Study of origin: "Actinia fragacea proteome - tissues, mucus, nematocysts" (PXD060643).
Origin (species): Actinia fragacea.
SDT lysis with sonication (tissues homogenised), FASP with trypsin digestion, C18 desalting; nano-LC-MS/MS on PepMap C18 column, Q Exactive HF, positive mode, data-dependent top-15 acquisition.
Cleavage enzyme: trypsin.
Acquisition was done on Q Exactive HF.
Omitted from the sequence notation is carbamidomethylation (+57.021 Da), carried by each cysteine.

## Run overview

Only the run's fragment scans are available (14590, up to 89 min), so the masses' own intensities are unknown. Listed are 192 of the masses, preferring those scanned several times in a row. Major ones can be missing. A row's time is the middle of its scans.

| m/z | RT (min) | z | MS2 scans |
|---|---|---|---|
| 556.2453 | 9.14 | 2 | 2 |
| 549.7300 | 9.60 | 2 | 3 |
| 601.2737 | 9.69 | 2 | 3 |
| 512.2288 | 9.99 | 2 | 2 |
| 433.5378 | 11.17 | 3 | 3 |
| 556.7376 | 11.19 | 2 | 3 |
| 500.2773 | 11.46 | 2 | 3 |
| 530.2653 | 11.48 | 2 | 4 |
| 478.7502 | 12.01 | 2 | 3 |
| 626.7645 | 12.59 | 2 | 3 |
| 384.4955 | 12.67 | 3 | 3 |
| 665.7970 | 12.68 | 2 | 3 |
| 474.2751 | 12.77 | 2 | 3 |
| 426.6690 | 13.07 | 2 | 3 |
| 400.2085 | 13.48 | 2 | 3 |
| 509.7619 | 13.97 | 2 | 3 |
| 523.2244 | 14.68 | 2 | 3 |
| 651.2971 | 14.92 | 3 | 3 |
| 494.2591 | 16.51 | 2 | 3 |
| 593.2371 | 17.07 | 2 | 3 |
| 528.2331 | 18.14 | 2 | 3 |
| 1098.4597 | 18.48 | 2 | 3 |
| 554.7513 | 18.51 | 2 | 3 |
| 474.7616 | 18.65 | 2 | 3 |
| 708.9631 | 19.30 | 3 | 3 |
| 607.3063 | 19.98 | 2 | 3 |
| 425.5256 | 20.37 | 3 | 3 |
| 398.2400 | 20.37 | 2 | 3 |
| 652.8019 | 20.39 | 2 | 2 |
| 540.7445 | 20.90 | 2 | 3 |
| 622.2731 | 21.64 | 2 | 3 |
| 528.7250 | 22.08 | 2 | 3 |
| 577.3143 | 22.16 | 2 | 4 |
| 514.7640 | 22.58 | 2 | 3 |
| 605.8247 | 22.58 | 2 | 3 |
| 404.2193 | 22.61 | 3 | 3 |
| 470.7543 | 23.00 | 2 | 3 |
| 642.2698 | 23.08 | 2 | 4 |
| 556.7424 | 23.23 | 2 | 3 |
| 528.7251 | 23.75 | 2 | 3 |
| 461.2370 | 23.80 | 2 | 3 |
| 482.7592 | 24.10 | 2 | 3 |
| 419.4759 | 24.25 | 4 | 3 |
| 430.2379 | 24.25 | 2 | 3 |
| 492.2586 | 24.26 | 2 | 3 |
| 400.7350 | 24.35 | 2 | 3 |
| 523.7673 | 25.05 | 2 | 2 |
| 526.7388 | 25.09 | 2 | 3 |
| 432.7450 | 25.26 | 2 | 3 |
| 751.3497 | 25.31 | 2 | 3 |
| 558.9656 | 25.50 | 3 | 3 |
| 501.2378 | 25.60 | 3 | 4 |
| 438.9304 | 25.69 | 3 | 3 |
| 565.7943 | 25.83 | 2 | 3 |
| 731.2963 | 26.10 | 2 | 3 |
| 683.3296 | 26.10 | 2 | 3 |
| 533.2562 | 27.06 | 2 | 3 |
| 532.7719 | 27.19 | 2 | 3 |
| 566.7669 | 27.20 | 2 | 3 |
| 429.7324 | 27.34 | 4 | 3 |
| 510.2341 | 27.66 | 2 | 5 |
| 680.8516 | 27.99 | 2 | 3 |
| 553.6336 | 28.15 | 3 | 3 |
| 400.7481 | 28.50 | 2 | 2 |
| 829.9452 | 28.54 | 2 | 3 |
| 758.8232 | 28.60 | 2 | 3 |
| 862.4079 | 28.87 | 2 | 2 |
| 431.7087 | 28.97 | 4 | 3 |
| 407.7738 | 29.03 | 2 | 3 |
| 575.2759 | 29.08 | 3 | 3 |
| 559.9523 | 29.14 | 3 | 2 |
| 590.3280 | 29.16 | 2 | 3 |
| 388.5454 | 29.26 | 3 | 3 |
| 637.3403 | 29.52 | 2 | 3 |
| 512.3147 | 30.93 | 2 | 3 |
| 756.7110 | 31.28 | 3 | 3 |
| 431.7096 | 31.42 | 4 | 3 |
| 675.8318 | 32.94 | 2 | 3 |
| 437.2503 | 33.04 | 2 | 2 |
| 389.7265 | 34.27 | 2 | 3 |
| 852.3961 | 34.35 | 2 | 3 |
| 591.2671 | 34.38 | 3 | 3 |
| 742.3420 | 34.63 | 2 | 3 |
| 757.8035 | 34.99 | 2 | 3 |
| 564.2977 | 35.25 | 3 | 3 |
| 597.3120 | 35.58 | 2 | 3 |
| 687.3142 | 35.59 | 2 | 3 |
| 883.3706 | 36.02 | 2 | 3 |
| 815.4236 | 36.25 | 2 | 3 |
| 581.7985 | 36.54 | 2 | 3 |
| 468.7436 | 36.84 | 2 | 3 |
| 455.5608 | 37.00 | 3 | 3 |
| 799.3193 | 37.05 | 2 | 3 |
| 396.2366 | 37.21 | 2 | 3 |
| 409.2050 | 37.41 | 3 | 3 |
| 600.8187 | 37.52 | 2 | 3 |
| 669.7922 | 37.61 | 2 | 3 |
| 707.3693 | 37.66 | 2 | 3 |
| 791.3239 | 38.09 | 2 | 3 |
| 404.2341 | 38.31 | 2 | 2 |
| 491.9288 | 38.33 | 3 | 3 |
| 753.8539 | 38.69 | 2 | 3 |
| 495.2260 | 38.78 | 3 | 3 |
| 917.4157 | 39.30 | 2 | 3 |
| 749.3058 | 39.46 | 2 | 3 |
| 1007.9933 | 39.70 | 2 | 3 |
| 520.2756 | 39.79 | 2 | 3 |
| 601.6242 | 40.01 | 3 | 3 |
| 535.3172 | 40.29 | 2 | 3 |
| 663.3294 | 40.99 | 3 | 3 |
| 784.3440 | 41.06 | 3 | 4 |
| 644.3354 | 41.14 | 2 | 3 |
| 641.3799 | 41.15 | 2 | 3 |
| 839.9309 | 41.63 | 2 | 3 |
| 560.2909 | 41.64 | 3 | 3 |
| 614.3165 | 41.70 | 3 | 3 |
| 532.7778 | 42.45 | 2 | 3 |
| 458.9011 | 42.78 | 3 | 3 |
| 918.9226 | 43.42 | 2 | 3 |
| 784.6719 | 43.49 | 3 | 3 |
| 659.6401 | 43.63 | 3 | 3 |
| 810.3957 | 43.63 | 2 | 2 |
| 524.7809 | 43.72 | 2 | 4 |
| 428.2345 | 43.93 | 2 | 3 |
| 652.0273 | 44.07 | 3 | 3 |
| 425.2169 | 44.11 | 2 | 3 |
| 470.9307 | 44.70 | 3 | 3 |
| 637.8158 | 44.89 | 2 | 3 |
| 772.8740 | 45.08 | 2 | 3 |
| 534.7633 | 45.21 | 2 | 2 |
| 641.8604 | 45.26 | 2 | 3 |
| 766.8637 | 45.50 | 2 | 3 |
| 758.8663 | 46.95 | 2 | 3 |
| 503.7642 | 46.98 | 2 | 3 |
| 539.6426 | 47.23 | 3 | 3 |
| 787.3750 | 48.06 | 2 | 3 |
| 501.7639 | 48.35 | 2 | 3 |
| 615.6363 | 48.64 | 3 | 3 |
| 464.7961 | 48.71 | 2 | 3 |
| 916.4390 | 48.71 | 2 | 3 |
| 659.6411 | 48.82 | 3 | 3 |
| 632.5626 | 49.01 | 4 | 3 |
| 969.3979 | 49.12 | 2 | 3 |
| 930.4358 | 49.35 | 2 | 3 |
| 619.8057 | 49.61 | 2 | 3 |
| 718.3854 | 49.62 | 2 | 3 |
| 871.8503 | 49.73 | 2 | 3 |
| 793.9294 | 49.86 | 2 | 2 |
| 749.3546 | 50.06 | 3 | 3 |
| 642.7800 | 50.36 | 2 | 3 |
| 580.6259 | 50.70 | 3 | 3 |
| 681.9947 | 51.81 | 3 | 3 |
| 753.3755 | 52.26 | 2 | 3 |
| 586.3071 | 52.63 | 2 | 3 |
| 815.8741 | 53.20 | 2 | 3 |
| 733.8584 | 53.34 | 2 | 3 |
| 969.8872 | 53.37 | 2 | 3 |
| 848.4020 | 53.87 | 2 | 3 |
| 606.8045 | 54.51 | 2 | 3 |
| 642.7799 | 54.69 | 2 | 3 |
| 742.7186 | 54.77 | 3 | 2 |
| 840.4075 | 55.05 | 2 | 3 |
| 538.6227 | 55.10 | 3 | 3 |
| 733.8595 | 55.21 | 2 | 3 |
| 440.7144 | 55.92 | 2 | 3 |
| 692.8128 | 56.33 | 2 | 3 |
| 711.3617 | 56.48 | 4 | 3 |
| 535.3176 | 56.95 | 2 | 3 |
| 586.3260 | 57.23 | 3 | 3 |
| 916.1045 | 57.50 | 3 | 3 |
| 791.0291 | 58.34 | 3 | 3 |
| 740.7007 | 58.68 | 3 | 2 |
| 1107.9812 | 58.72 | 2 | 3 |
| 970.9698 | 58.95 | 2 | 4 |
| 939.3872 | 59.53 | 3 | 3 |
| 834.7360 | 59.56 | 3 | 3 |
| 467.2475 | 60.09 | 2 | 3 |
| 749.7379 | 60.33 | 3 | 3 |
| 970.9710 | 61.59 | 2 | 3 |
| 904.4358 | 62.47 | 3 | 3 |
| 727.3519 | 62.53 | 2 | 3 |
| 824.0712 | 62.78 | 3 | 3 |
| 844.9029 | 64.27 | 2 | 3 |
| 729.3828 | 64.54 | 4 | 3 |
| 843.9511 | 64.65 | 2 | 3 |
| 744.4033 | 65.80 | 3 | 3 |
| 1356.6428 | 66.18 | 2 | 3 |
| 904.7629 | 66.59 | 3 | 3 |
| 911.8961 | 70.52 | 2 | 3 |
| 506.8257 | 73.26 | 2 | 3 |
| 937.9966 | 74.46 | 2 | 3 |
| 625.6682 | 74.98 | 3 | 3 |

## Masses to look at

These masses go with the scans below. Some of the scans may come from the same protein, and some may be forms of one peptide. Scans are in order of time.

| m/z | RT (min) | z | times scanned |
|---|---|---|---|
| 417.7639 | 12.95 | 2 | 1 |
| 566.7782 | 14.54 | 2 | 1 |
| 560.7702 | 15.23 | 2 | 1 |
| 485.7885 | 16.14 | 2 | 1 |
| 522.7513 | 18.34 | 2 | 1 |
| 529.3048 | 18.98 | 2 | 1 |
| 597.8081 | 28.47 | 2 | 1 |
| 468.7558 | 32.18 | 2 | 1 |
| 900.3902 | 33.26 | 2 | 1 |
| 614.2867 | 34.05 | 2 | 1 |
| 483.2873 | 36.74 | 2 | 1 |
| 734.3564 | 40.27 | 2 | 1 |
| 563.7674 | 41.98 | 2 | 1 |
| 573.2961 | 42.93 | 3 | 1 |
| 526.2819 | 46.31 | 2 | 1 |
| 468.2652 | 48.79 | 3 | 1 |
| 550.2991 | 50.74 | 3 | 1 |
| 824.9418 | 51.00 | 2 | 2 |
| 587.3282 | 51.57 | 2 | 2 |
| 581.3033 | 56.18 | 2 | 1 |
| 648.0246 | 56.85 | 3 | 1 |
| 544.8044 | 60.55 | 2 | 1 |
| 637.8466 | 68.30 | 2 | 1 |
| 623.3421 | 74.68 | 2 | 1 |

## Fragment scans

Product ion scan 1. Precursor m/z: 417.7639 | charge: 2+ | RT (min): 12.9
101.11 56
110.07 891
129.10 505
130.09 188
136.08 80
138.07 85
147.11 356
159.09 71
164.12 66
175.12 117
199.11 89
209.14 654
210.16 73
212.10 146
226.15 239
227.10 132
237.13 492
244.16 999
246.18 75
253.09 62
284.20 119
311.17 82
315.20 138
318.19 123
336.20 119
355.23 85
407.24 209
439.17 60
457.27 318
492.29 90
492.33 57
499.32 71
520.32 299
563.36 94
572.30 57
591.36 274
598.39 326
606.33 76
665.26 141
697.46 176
Peaks accounted for: 244.16 y2, 110.07 imm(H), 209.14 a2, 129.10 y1-H2O, 237.13 b2, 147.11 y1, 598.39 y6, 520.32 b5, 591.36 b6, 226.15 y2-H2O, 407.24 b4, 130.09 y1-NH3, 697.46 y7, 315.20 y3, 318.19 b3-H2O, 284.20 int. VAL, 336.20 b3, 563.36 a6, 355.23 int. VALA, 499.32 y5, 492.33 a5, 101.11 imm(K)
Top candidate: HVVALAPK [confident]
From: N-acetyl-D-glucosamine kinase (LOC116301978, A0A6P8IJX4, Actinia tenebrosa)

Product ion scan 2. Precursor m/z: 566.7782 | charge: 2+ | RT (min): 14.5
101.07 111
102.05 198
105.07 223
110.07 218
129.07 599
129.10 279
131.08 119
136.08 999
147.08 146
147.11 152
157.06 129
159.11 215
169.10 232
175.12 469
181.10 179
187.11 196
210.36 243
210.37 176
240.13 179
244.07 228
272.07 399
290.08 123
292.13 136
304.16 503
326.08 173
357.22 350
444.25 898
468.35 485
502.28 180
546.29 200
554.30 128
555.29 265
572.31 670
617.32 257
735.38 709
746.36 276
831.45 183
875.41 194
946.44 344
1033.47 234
Peaks accounted for: 946.44 y9, 129.10 y1-H2O, 746.36 y7, 617.32 y6, 1033.47 y10, 169.10 b2-H2O, 159.11 a2, 546.29 y5, 102.05 imm(E), 187.11 b2, 875.41 y8, 240.13 b3-H2O, 147.11 y1, 101.07 imm(Q)
Top candidate: VSAEEAAQAEK [confident]
From: Uncharacterized protein LOC116301420 (LOC116301420, A0A6P8IHN5, Actinia tenebrosa)

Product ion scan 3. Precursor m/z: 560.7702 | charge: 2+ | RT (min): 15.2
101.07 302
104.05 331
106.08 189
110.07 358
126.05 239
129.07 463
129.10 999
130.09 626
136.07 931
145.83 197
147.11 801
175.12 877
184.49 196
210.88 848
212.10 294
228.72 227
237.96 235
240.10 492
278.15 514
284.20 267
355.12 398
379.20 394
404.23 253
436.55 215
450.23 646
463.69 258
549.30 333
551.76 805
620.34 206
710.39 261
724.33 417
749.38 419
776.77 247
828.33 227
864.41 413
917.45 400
Peaks accounted for: 129.10 y1-H2O, 551.76 p-H2O++, 147.11 y1, 450.23 y4, 130.09 y1-NH3, 278.15 y2, 240.10 b2-NH3, 749.38 y7, 724.33 b7-H2O, 864.41 y8, 355.12 b3-NH3, 379.20 y3, 549.30 y5, 104.05 imm(M), 101.07 a1, 620.34 y6
Top candidate: QQDEAVATMK [confident]
From: N-acetyl-D-glucosamine kinase (LOC116301978, A0A6P8IJX4, Actinia tenebrosa)

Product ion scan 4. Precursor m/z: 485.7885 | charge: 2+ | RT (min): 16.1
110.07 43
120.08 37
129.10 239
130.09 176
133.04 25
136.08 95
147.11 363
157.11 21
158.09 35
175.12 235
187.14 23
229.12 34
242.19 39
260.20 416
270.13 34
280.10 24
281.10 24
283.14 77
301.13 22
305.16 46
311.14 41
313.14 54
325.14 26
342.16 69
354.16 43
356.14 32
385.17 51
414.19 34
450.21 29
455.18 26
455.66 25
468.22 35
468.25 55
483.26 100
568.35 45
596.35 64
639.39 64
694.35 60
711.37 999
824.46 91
Peaks accounted for: 711.37 b7, 260.20 y2, 147.11 y1, 129.10 y1-H2O, 130.09 y1-NH3, 483.26 b5, 824.46 b8, 596.35 b6, 694.35 b7-NH3, 568.35 a6, 242.19 y2-H2O, 229.12 int. ID
Top candidate: RGPTAIDIK [confident]
From: Metalloendopeptidase (LOC116290999, A0A6P8HE49, Actinia tenebrosa)

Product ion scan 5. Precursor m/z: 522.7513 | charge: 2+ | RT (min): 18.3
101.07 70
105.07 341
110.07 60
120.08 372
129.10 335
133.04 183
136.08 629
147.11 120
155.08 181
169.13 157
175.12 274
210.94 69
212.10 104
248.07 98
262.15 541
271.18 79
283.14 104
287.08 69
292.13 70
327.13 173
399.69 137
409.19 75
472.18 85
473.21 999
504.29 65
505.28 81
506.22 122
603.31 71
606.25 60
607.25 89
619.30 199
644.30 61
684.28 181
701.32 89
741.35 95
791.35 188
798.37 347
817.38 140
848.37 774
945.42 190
Peaks accounted for: 473.21 y9++, 848.37 y8, 262.15 y2, 175.12 y1, 619.30 y5, 945.42 y9, 791.35 y7, 155.08 int. PG, 327.13 int. PGGD, 169.13 a2, 506.22 y4, 212.10 int. PGG
Top candidate: VPGGDIEDSR [confident]
From: T-complex protein 1 subunit gamma (LOC116306122, A0A6P8IY04, Actinia tenebrosa)

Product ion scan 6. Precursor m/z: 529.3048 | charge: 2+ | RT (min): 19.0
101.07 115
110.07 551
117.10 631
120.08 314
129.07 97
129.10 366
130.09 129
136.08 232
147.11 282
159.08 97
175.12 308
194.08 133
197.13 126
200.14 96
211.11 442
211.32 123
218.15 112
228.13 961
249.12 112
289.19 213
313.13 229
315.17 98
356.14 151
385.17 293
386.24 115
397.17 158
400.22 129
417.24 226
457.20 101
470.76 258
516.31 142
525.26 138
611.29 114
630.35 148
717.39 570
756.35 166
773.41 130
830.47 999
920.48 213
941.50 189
Peaks accounted for: 830.47 y8, 228.13 b2, 717.39 y7, 211.11 b2-NH3, 129.10 y1-H2O, 147.11 y1, 470.76 y9-H2O++, 417.24 y4, 289.19 y3, 941.50 y9-NH3, 630.35 y6, 516.31 y5, 525.26 b5-NH3, 130.09 y1-NH3, 400.22 y4-NH3, 101.07 imm(Q), 218.15 y2, 315.17 int. LSN, 200.14 a2
Top candidate: VQLSNVQAAK [confident]
From: T-complex protein 1 subunit gamma (LOC116306122, A0A6P8IY04, Actinia tenebrosa)

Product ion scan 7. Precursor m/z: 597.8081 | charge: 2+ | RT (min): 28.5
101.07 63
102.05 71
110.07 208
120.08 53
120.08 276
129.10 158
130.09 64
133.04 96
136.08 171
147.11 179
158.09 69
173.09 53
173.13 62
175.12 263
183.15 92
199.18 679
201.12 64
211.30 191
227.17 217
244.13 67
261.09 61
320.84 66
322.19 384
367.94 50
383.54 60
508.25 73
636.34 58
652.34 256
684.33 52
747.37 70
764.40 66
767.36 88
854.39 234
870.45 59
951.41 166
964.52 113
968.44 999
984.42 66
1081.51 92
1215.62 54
Peaks accounted for: 968.44 y8, 199.18 a2, 175.12 y1, 652.34 y5, 854.39 y7, 227.17 b2, 136.08 imm(Y), 951.41 y8-NH3, 1081.51 y9, 767.36 y6, 158.09 y1-NH3, 201.12 int. VT, 173.13 int. VT-CO
Top candidate: LLNSDNYVTR [confident]
From: Calcium-binding protein 39-like (LOC116294103, A0A6P8HMB5, Actinia tenebrosa)

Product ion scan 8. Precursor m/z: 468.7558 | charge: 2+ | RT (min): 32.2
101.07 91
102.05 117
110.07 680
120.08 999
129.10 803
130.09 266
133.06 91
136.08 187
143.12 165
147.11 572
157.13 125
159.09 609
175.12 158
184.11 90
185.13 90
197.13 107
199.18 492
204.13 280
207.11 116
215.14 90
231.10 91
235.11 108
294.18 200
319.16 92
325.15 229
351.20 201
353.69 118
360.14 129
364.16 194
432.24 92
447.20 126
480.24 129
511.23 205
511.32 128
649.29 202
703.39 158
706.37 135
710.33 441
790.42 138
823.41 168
Peaks accounted for: 120.08 imm(F), 129.10 y1-H2O, 147.11 y1, 199.18 a2, 710.33 y6, 204.13 y2, 130.09 y1-NH3, 351.20 y3, 823.41 y7, 480.24 y4, 360.14 int. TEE, 102.05 imm(E)
Top candidate: ILTEEFGK [fairly confident]
From: Uncharacterized protein LOC116305547 (LOC116305547, A0A6P8IZI3, Actinia tenebrosa)

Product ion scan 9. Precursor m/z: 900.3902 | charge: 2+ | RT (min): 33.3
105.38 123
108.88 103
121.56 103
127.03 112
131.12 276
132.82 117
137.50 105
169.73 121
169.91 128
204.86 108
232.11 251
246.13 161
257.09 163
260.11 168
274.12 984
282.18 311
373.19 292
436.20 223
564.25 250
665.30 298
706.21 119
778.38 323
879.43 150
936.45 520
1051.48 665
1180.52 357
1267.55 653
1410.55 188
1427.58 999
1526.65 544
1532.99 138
Peaks accounted for: 1427.58 y12, 274.12 b2, 1051.48 y9, 1267.55 y11, 1526.65 y13, 936.45 y8, 1180.52 y10, 778.38 y6, 665.30 y5, 373.19 b3, 232.11 int. CV-CO, 564.25 y4, 436.20 y3, 1410.55 y12-NH3, 260.11 int. CV, 246.13 a2, 879.43 y7
Top candidate: LCVCSEDGTLTQCTR [confident]
From: Uncharacterized protein LOC116297105 (LOC116297105, A0A6P8I0S2, Actinia tenebrosa)

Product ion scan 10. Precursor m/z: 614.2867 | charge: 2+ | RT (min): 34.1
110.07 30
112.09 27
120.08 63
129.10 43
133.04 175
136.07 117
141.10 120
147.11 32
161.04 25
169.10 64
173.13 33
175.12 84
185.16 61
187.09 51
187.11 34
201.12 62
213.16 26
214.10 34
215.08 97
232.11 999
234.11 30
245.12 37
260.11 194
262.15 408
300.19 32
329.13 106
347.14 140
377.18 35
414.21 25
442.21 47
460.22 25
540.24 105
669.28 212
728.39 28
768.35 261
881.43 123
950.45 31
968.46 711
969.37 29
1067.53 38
Peaks accounted for: 232.11 a2, 968.46 y8, 262.15 y2, 768.35 y6, 669.28 y5, 260.11 b2, 133.04 a1, 347.14 b3, 881.43 y7, 136.07 imm(Y), 329.13 b3-H2O, 540.24 y4, 175.12 y1, 169.10 int. VS-H2O, 201.12 int. SL, 185.16 int. LV-CO, 442.21 b4-H2O, 1067.53 y9, 245.12 y2-NH3, 377.18 y3, 187.11 int. VS, 173.13 int. SL-CO, 300.19 int. VSL, 950.45 y8-H2O, 112.09 imm(R-NH3), 213.16 int. LV, 460.22 b4
Top candidate: CVSLVEYDSR [confident]
From: Uncharacterized protein LOC116307677 (LOC116307677, A0A6P8J7L6, Actinia tenebrosa)

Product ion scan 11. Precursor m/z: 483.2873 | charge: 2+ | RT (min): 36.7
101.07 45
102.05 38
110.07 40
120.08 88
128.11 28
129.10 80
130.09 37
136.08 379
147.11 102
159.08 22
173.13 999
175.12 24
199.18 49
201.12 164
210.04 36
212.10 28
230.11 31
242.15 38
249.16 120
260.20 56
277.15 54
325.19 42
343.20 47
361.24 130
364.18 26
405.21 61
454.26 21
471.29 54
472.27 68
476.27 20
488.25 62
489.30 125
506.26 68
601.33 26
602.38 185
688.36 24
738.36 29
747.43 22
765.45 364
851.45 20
Peaks accounted for: 173.13 a2, 136.08 imm(Y), 765.45 y6, 602.38 y5, 201.12 b2, 361.24 y3, 489.30 y4, 249.16 int. LY-CO, 147.11 y1, 129.10 y1-H2O, 506.26 int. YIQT, 472.27 y4-NH3, 405.21 int. YIQ, 260.20 y2, 277.15 int. LY, 471.29 y4-H2O, 343.20 int. IQT, 101.07 imm(Q), 325.19 int. IQT-H2O, 242.15 int. IQ, 130.09 y1-NH3, 230.11 int. QT, 212.10 int. QT-H2O, 364.18 b3, 688.36 b6-H2O, 747.43 y6-H2O
Top candidate: SLYIQTLK [confident]
From: Uncharacterized protein LOC116297105 (LOC116297105, A0A6P8I0S2, Actinia tenebrosa)

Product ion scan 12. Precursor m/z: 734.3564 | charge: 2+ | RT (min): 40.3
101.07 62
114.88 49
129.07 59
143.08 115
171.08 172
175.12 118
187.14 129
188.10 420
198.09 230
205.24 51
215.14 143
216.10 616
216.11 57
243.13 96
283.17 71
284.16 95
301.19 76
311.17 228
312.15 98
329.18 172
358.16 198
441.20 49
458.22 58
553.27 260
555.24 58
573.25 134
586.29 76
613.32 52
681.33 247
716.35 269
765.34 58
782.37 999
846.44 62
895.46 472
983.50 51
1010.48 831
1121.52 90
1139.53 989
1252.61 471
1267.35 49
Peaks accounted for: 782.37 y6, 1139.53 y9, 1010.48 y8, 216.10 b2, 895.46 y7, 1252.61 y10, 188.10 a2, 553.27 y4, 681.33 y5, 198.09 b2-H2O, 311.17 b3-H2O, 358.16 int. LED, 329.18 b3, 215.14 int. TL, 573.25 b5, 187.14 int. TL-CO, 175.12 y1, 312.15 b3-NH3, 243.13 int. LE, 1121.52 y9-H2O, 301.19 a3, 101.07 imm(Q), 765.34 y6-NH3, 458.22 b4, 555.24 b5-H2O, 441.20 b4-NH3
Top candidate: NTLEDITQTNYR [confident]
From: Uncharacterized protein LOC116302789 (LOC116302789, A0A6P8INS1, Actinia tenebrosa)

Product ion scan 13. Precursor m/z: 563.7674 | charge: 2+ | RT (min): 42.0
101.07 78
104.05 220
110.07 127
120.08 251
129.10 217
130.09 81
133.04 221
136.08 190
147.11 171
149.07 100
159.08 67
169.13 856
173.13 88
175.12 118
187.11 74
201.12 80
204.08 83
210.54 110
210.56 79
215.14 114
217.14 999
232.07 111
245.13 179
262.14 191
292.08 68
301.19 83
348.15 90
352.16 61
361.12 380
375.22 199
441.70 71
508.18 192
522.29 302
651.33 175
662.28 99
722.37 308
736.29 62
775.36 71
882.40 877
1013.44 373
Peaks accounted for: 217.14 a2, 882.40 y7, 361.12 int. CAE, 1013.44 y8, 722.37 y6, 522.29 y4, 120.08 imm(F), 133.04 imm(C(cam)), 104.05 imm(M), 129.10 y1-H2O, 375.22 y3, 508.18 int. CAEF, 262.14 y2, 245.13 b2, 651.33 y5, 147.11 y1, 232.07 int. CA, 348.15 int. AEF, 204.08 int. CA-CO, 130.09 y1-NH3, 441.70 y7++, 292.08 int. MC
Top candidate: IMCAEFLDK [confident]
From: Calcium-binding protein 39-like (LOC116294103, A0A6P8HMB5, Actinia tenebrosa)

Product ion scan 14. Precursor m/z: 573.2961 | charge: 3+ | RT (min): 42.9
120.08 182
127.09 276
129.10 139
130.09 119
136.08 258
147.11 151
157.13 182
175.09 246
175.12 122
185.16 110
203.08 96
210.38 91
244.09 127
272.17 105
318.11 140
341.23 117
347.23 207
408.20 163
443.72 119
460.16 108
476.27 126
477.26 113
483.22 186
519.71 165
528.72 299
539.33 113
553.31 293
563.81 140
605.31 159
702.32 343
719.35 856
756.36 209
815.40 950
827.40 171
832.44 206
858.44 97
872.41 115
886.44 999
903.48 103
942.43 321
Peaks accounted for: 886.44 b8, 815.40 b7, 719.35 y6, 702.32 y6-NH3, 553.31 b5, 347.23 y3, 832.44 y7, 157.13 a2, 120.08 imm(F), 408.20 b7++, 605.31 y5, 147.11 y1, 129.10 y1-H2O, 244.09 int. NE, 476.27 y4, 443.72 b8++, 130.09 y1-NH3, 341.23 b3, 460.16 int. NEES, 903.48 y8, 858.44 a8
Top candidate: IARPDFN[Deamidated]AINEESLK [fairly confident]
From: a variant or close relative of Uncharacterized protein LOC116297105 (LOC116297105, A0A6P8I0S2, Actinia tenebrosa)

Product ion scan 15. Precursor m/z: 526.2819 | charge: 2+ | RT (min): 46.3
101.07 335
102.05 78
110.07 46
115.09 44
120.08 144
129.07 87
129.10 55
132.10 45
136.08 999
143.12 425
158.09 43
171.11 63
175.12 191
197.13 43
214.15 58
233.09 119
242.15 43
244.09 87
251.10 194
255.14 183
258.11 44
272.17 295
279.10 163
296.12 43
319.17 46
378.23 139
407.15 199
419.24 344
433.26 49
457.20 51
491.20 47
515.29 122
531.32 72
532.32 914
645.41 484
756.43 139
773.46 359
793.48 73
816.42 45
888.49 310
Peaks accounted for: 136.08 imm(Y), 532.32 y4, 645.41 y5, 773.46 y6, 419.24 y3, 101.07 imm(Q), 888.49 y7, 272.17 y2, 407.15 b3, 251.10 a2, 175.12 y1, 255.14 y2-NH3, 279.10 b2, 120.08 imm(F), 756.43 y6-NH3, 515.29 y4-NH3, 244.09 int. DQ, 214.15 int. QI-CO, 158.09 y1-NH3, 242.15 int. QI
Top candidate: YDQILFPR [confident]
From: Uncharacterized protein LOC116307677 (LOC116307677, A0A6P8J7L6, Actinia tenebrosa)

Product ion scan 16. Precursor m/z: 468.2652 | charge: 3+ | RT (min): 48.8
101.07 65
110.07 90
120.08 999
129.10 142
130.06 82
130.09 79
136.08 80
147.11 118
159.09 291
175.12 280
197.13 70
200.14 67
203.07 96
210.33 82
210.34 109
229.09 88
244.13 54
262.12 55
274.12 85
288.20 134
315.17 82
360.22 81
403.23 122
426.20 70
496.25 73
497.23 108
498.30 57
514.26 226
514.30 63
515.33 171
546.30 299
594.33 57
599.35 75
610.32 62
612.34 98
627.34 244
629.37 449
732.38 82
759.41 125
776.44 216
Peaks accounted for: 120.08 imm(F), 629.37 y5, 175.12 y1, 627.34 b6, 514.26 b5, 776.44 y6, 515.33 y4, 288.20 y2, 759.41 y6-NH3, 497.23 b5-NH3, 612.34 y5-NH3, 229.09 int. NN, 315.17 b3, 599.35 a6, 496.25 b5-H2O, 101.07 imm(Q), 610.32 b6-NH3, 498.30 y4-NH3, 262.12 int. FN, 244.13 b2
Top candidate: KDAAQIFNNILR [confident]
From: Calcium-binding protein 39-like (LOC116294103, A0A6P8HMB5, Actinia tenebrosa)

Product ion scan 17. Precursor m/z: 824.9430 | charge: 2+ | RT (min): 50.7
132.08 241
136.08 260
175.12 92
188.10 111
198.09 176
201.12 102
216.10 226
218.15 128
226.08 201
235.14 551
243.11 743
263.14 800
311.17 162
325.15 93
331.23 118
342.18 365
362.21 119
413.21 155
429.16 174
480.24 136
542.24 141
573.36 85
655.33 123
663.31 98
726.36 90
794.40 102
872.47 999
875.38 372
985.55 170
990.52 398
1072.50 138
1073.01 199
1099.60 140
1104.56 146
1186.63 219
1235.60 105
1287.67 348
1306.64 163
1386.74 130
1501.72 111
Peaks accounted for: 872.47 y8, 263.14 b2, 235.14 a2, 1287.67 y12, 136.08 imm(Y), 1186.63 y11, 429.16 int. PSDE, 985.55 y9, 542.24 int. PSDEI, 1099.60 y10, 1386.74 y13, 218.15 y2, 655.33 int. PSDEIL, 362.21 b3, 331.23 y3, 201.12 y2-NH3, 573.36 y5
Top candidate: VYVTSNLPSDEILAK [confident]
From: Copper transport protein ATOX1 (LOC116308773, A0A6P8J5W7, Actinia tenebrosa)

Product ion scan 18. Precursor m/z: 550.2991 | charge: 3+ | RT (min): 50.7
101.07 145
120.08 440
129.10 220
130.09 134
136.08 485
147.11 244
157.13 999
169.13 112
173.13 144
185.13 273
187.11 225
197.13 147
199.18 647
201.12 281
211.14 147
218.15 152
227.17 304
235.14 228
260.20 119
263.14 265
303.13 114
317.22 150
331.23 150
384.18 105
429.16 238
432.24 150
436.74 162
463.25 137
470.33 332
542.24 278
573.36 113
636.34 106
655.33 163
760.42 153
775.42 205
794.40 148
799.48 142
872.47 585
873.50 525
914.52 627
Same neutral mass as scan 17, in a different charge state and at about the same time. Shared peaks include scan 17's b2, y2, y3, y5 and y8.
Peaks accounted for: 872.47 y8, 136.08 imm(Y), 201.12 y2-NH3, 542.24 int. PSDEI, 263.14 b2, 147.11 y1, 429.16 int. PSDE, 235.14 a2, 129.10 y1-H2O, 775.42 y7, 655.33 int. PSDEIL, 436.74 y8++, 218.15 y2, 331.23 y3, 463.25 b4, 130.09 y1-NH3, 303.13 int. TSN, 573.36 y5
Top candidate: VYVTSNLPSDEILAK [confident]
From: Copper transport protein ATOX1 (LOC116308773, A0A6P8J5W7, Actinia tenebrosa)

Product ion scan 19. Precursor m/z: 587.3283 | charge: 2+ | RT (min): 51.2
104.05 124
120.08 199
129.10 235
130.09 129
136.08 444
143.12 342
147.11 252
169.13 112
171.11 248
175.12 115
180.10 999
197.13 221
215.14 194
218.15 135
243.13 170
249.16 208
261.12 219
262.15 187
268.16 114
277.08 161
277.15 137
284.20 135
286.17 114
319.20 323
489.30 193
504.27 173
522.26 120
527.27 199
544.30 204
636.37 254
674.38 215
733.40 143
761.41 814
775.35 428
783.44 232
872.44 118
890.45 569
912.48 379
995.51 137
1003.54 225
Peaks accounted for: 761.41 y7, 890.45 y8, 143.12 a2, 171.11 b2, 1003.54 y9, 674.38 y6, 262.15 y2, 504.27 y4, 284.20 b3, 872.44 y8-H2O, 175.12 y1
Top candidate: GLLESGLLESR [confident]
From: Uncharacterized protein LOC116301202 (LOC116301202, A0A6P8IGY1, Actinia tenebrosa)

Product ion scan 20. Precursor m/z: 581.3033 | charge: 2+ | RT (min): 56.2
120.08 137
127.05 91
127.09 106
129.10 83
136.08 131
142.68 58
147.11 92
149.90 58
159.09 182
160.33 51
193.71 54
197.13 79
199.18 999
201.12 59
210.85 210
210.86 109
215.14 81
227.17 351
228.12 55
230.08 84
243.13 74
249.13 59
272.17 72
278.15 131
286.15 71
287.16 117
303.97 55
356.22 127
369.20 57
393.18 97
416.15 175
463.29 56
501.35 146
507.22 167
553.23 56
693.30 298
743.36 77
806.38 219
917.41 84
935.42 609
Peaks accounted for: 199.18 a2, 935.42 y7, 227.17 b2, 693.30 y5, 806.38 y6, 159.09 imm(W), 416.15 int. WND, 507.22 y4, 278.15 y2, 356.22 b3, 393.18 y3, 147.11 y1, 230.08 int. ND, 917.41 y7-H2O, 129.10 y1-H2O, 215.14 int. IE-CO, 243.13 int. IE
Top candidate: LIEIWNDMK [confident]
From: Uncharacterized protein LOC116302789 (LOC116302789, A0A6P8INS1, Actinia tenebrosa)

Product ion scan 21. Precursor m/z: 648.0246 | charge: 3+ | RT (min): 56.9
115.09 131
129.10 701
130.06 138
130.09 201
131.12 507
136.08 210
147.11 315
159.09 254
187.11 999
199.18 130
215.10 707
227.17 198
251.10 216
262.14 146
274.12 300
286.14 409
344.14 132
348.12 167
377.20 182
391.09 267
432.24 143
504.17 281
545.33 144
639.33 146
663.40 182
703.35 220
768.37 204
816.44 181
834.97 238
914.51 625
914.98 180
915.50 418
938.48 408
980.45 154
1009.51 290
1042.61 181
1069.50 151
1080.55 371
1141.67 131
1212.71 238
Peaks accounted for: 129.10 y1-H2O, 914.51 y8, 147.11 y1, 274.12 b2, 504.17 b4, 391.09 int. CDD, 1212.71 y11, 834.97 y15++, 130.09 y1-NH3, 663.40 y12++, 377.20 y3, 1042.61 y9, 914.98 y16++, 344.14 int. DDI, 1141.67 y10
Top candidate: LCDDIIAVKPDLVITEK [confident]
From: T-complex protein 1 subunit gamma (LOC116306122, A0A6P8IY04, Actinia tenebrosa)
Probably mixed in: DVAAGLEYLESK (2+, m/z 647.83): 215.10 b2, 286.14 b3, 639.33 y5, 768.37 y6, 938.48 y8, 1009.51 y9, 1080.55 y10

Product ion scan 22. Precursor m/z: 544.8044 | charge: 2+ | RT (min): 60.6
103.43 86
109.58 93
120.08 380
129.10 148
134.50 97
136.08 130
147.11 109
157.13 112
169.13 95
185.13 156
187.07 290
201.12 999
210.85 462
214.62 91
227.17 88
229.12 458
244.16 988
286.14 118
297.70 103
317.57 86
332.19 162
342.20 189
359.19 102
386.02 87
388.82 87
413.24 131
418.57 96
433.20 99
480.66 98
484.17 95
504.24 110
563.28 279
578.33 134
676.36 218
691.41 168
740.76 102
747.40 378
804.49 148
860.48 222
Peaks accounted for: 201.12 a2, 244.16 y2, 229.12 b2, 120.08 imm(F), 747.40 y7, 563.28 y5, 860.48 y8, 676.36 y6, 342.20 b3, 185.13 int. IA, 129.10 y1-H2O, 413.24 b4, 157.13 int. IA-CO, 147.11 y1, 359.19 y3, 433.20 int. LGFD, 227.17 int. II
Top candidate: DIIALGFDPK [confident]
From: Tryptophan--tRNA ligase, cytoplasmic (LOC116294334, A0A6P8HN31, Actinia tenebrosa)
Probably mixed in: DAVLLVFANK (2+, m/z 545.32): 187.07 b2, 286.14 b3, 332.19 y3, 578.33 y5, 691.41 y6, 804.49 y7

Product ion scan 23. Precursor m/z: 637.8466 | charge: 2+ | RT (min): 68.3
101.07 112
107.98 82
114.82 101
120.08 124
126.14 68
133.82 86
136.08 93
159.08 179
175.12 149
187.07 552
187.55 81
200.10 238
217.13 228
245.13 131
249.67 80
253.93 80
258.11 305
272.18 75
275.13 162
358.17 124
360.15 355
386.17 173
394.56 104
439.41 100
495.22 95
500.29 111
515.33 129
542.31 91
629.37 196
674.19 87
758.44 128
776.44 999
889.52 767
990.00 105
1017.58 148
Against scan 16, the neutral mass is about 128.10 Da lighter. The peaks in common include scan 16's y1, y4, y5 and y6. Shifted by that mass: scan 16's b3 to 187.07 (b2 here), b5 to 386.17 (b4 here).
Peaks accounted for: 776.44 y6, 889.52 y7, 187.07 b2, 258.11 b3, 200.10 int. AQ, 629.37 y5, 159.08 a2, 386.17 b4, 175.12 y1, 1017.58 y8, 515.33 y4, 120.08 imm(F), 101.07 imm(Q)
Top candidate: DAAQIFNNILR [confident]
From: Calcium-binding protein 39-like (LOC116294103, A0A6P8HMB5, Actinia tenebrosa)

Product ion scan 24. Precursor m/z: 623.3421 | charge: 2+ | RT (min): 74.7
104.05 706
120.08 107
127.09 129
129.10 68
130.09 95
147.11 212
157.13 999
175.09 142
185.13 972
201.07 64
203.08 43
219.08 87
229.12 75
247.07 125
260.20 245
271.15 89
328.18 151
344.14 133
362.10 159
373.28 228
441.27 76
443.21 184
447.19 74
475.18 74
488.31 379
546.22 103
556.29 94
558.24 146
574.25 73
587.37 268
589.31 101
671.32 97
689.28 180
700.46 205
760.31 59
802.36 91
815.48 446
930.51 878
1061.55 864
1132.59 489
Peaks accounted for: 157.13 a2, 185.13 b2, 930.51 y8, 1061.55 y9, 104.05 imm(M), 1132.59 y10, 815.48 y7, 488.31 y4, 587.37 y5, 260.20 y2, 373.28 y3, 147.11 y1, 700.46 y6, 443.21 int. DDLV, 362.10 int. MDD, 328.18 int. DLV, 175.09 int. AM-CO, 344.14 int. DDL, 247.07 int. MD, 546.22 b5, 130.09 y1-NH3, 219.08 int. MD-CO, 441.27 int. LVDI, 229.12 int. DL, 475.18 int. MDDL, 129.10 y1-H2O, 203.08 int. AM
Top candidate: LAMDDLVDILK [confident]
From: T-complex protein 1 subunit gamma (LOC116306122, A0A6P8IY04, Actinia tenebrosa)

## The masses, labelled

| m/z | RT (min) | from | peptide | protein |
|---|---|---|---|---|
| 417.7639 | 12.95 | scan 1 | HVVALAPK | N-acetyl-D-glucosamine kinase (A0A6P8IJX4) |
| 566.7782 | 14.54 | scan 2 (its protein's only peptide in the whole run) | VSAEEAAQAEK | Uncharacterized protein LOC116301420 (A0A6P8IHN5) (rests on one peptide) |
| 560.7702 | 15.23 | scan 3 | QQDEAVATMK | N-acetyl-D-glucosamine kinase (A0A6P8IJX4) |
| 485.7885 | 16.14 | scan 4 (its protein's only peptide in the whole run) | RGPTAIDIK | Metalloendopeptidase (A0A6P8HE49) (rests on one peptide) |
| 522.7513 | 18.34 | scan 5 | VPGGDIEDSR | T-complex protein 1 subunit gamma (A0A6P8IY04) |
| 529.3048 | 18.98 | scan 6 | VQLSNVQAAK | T-complex protein 1 subunit gamma (A0A6P8IY04) |
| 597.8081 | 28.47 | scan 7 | LLNSDNYVTR | Calcium-binding protein 39-like (A0A6P8HMB5) |
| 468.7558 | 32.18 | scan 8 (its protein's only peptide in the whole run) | ILTEEFGK | Uncharacterized protein LOC116305547 (A0A6P8IZI3) (rests on one peptide) |
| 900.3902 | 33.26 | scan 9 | LCVCSEDGTLTQCTR | Uncharacterized protein LOC116297105 (A0A6P8I0S2) |
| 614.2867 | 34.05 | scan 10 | CVSLVEYDSR | Uncharacterized protein LOC116307677 (A0A6P8J7L6) |
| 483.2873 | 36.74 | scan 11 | SLYIQTLK | Uncharacterized protein LOC116297105 (A0A6P8I0S2) |
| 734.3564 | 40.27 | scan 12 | NTLEDITQTNYR | Uncharacterized protein LOC116302789 (A0A6P8INS1) |
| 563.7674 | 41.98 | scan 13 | IMCAEFLDK | Calcium-binding protein 39-like (A0A6P8HMB5) |
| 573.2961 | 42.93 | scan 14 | IARPDFN[Deamidated]AINEESLK | a variant or close relative of Uncharacterized protein LOC116297105 (A0A6P8I0S2) |
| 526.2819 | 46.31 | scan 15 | YDQILFPR | Uncharacterized protein LOC116307677 (A0A6P8J7L6) |
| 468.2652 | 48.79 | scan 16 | KDAAQIFNNILR | Calcium-binding protein 39-like (A0A6P8HMB5) |
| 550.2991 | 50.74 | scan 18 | VYVTSNLPSDEILAK | Copper transport protein ATOX1 (A0A6P8J5W7) |
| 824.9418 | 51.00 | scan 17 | VYVTSNLPSDEILAK | Copper transport protein ATOX1 (A0A6P8J5W7) |
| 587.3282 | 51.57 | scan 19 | GLLESGLLESR | Uncharacterized protein LOC116301202 (A0A6P8IGY1) |
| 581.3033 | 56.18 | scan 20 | LIEIWNDMK | Uncharacterized protein LOC116302789 (A0A6P8INS1) |
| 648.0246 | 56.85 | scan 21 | LCDDIIAVKPDLVITEK | T-complex protein 1 subunit gamma (A0A6P8IY04) |
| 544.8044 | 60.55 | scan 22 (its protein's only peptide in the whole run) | DIIALGFDPK | Tryptophan--tRNA ligase, cytoplasmic (A0A6P8HN31) (rests on one peptide) |
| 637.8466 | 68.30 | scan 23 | DAAQIFNNILR | Calcium-binding protein 39-like (A0A6P8HMB5) |
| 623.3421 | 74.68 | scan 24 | LAMDDLVDILK | T-complex protein 1 subunit gamma (A0A6P8IY04) |

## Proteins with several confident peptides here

- Scans 1 and 3: 2 peptides of N-acetyl-D-glucosamine kinase (LOC116301978, A0A6P8IJX4, Actinia tenebrosa). These scans cover residues 87-96 and 250-257 of its 344 residues.
- Scans 5, 6, 21 and 24: 4 peptides of T-complex protein 1 subunit gamma (LOC116306122, A0A6P8IY04, Actinia tenebrosa). These scans cover residues 18-27, 124-134, 201-210 and 275-291 of its 541 residues.
- Scans 7, 13, 16 and 23: 4 peptides of Calcium-binding protein 39-like (LOC116294103, A0A6P8HMB5, Actinia tenebrosa). These scans cover residues 95-106, 196-204 and 216-225 of its 335 residues.
- Scans 9, 11 and 14: 3 peptides of Uncharacterized protein LOC116297105 (LOC116297105, A0A6P8I0S2, Actinia tenebrosa) or of its close relatives.
- Scans 10 and 15: 2 peptides of Uncharacterized protein LOC116307677 (LOC116307677, A0A6P8J7L6, Actinia tenebrosa). These scans cover residues 89-98 and 120-127 of its 199 residues.
- Scans 12 and 20: 2 peptides of Uncharacterized protein LOC116302789 (LOC116302789, A0A6P8INS1, Actinia tenebrosa). These scans cover residues 149-169 of its 483 residues.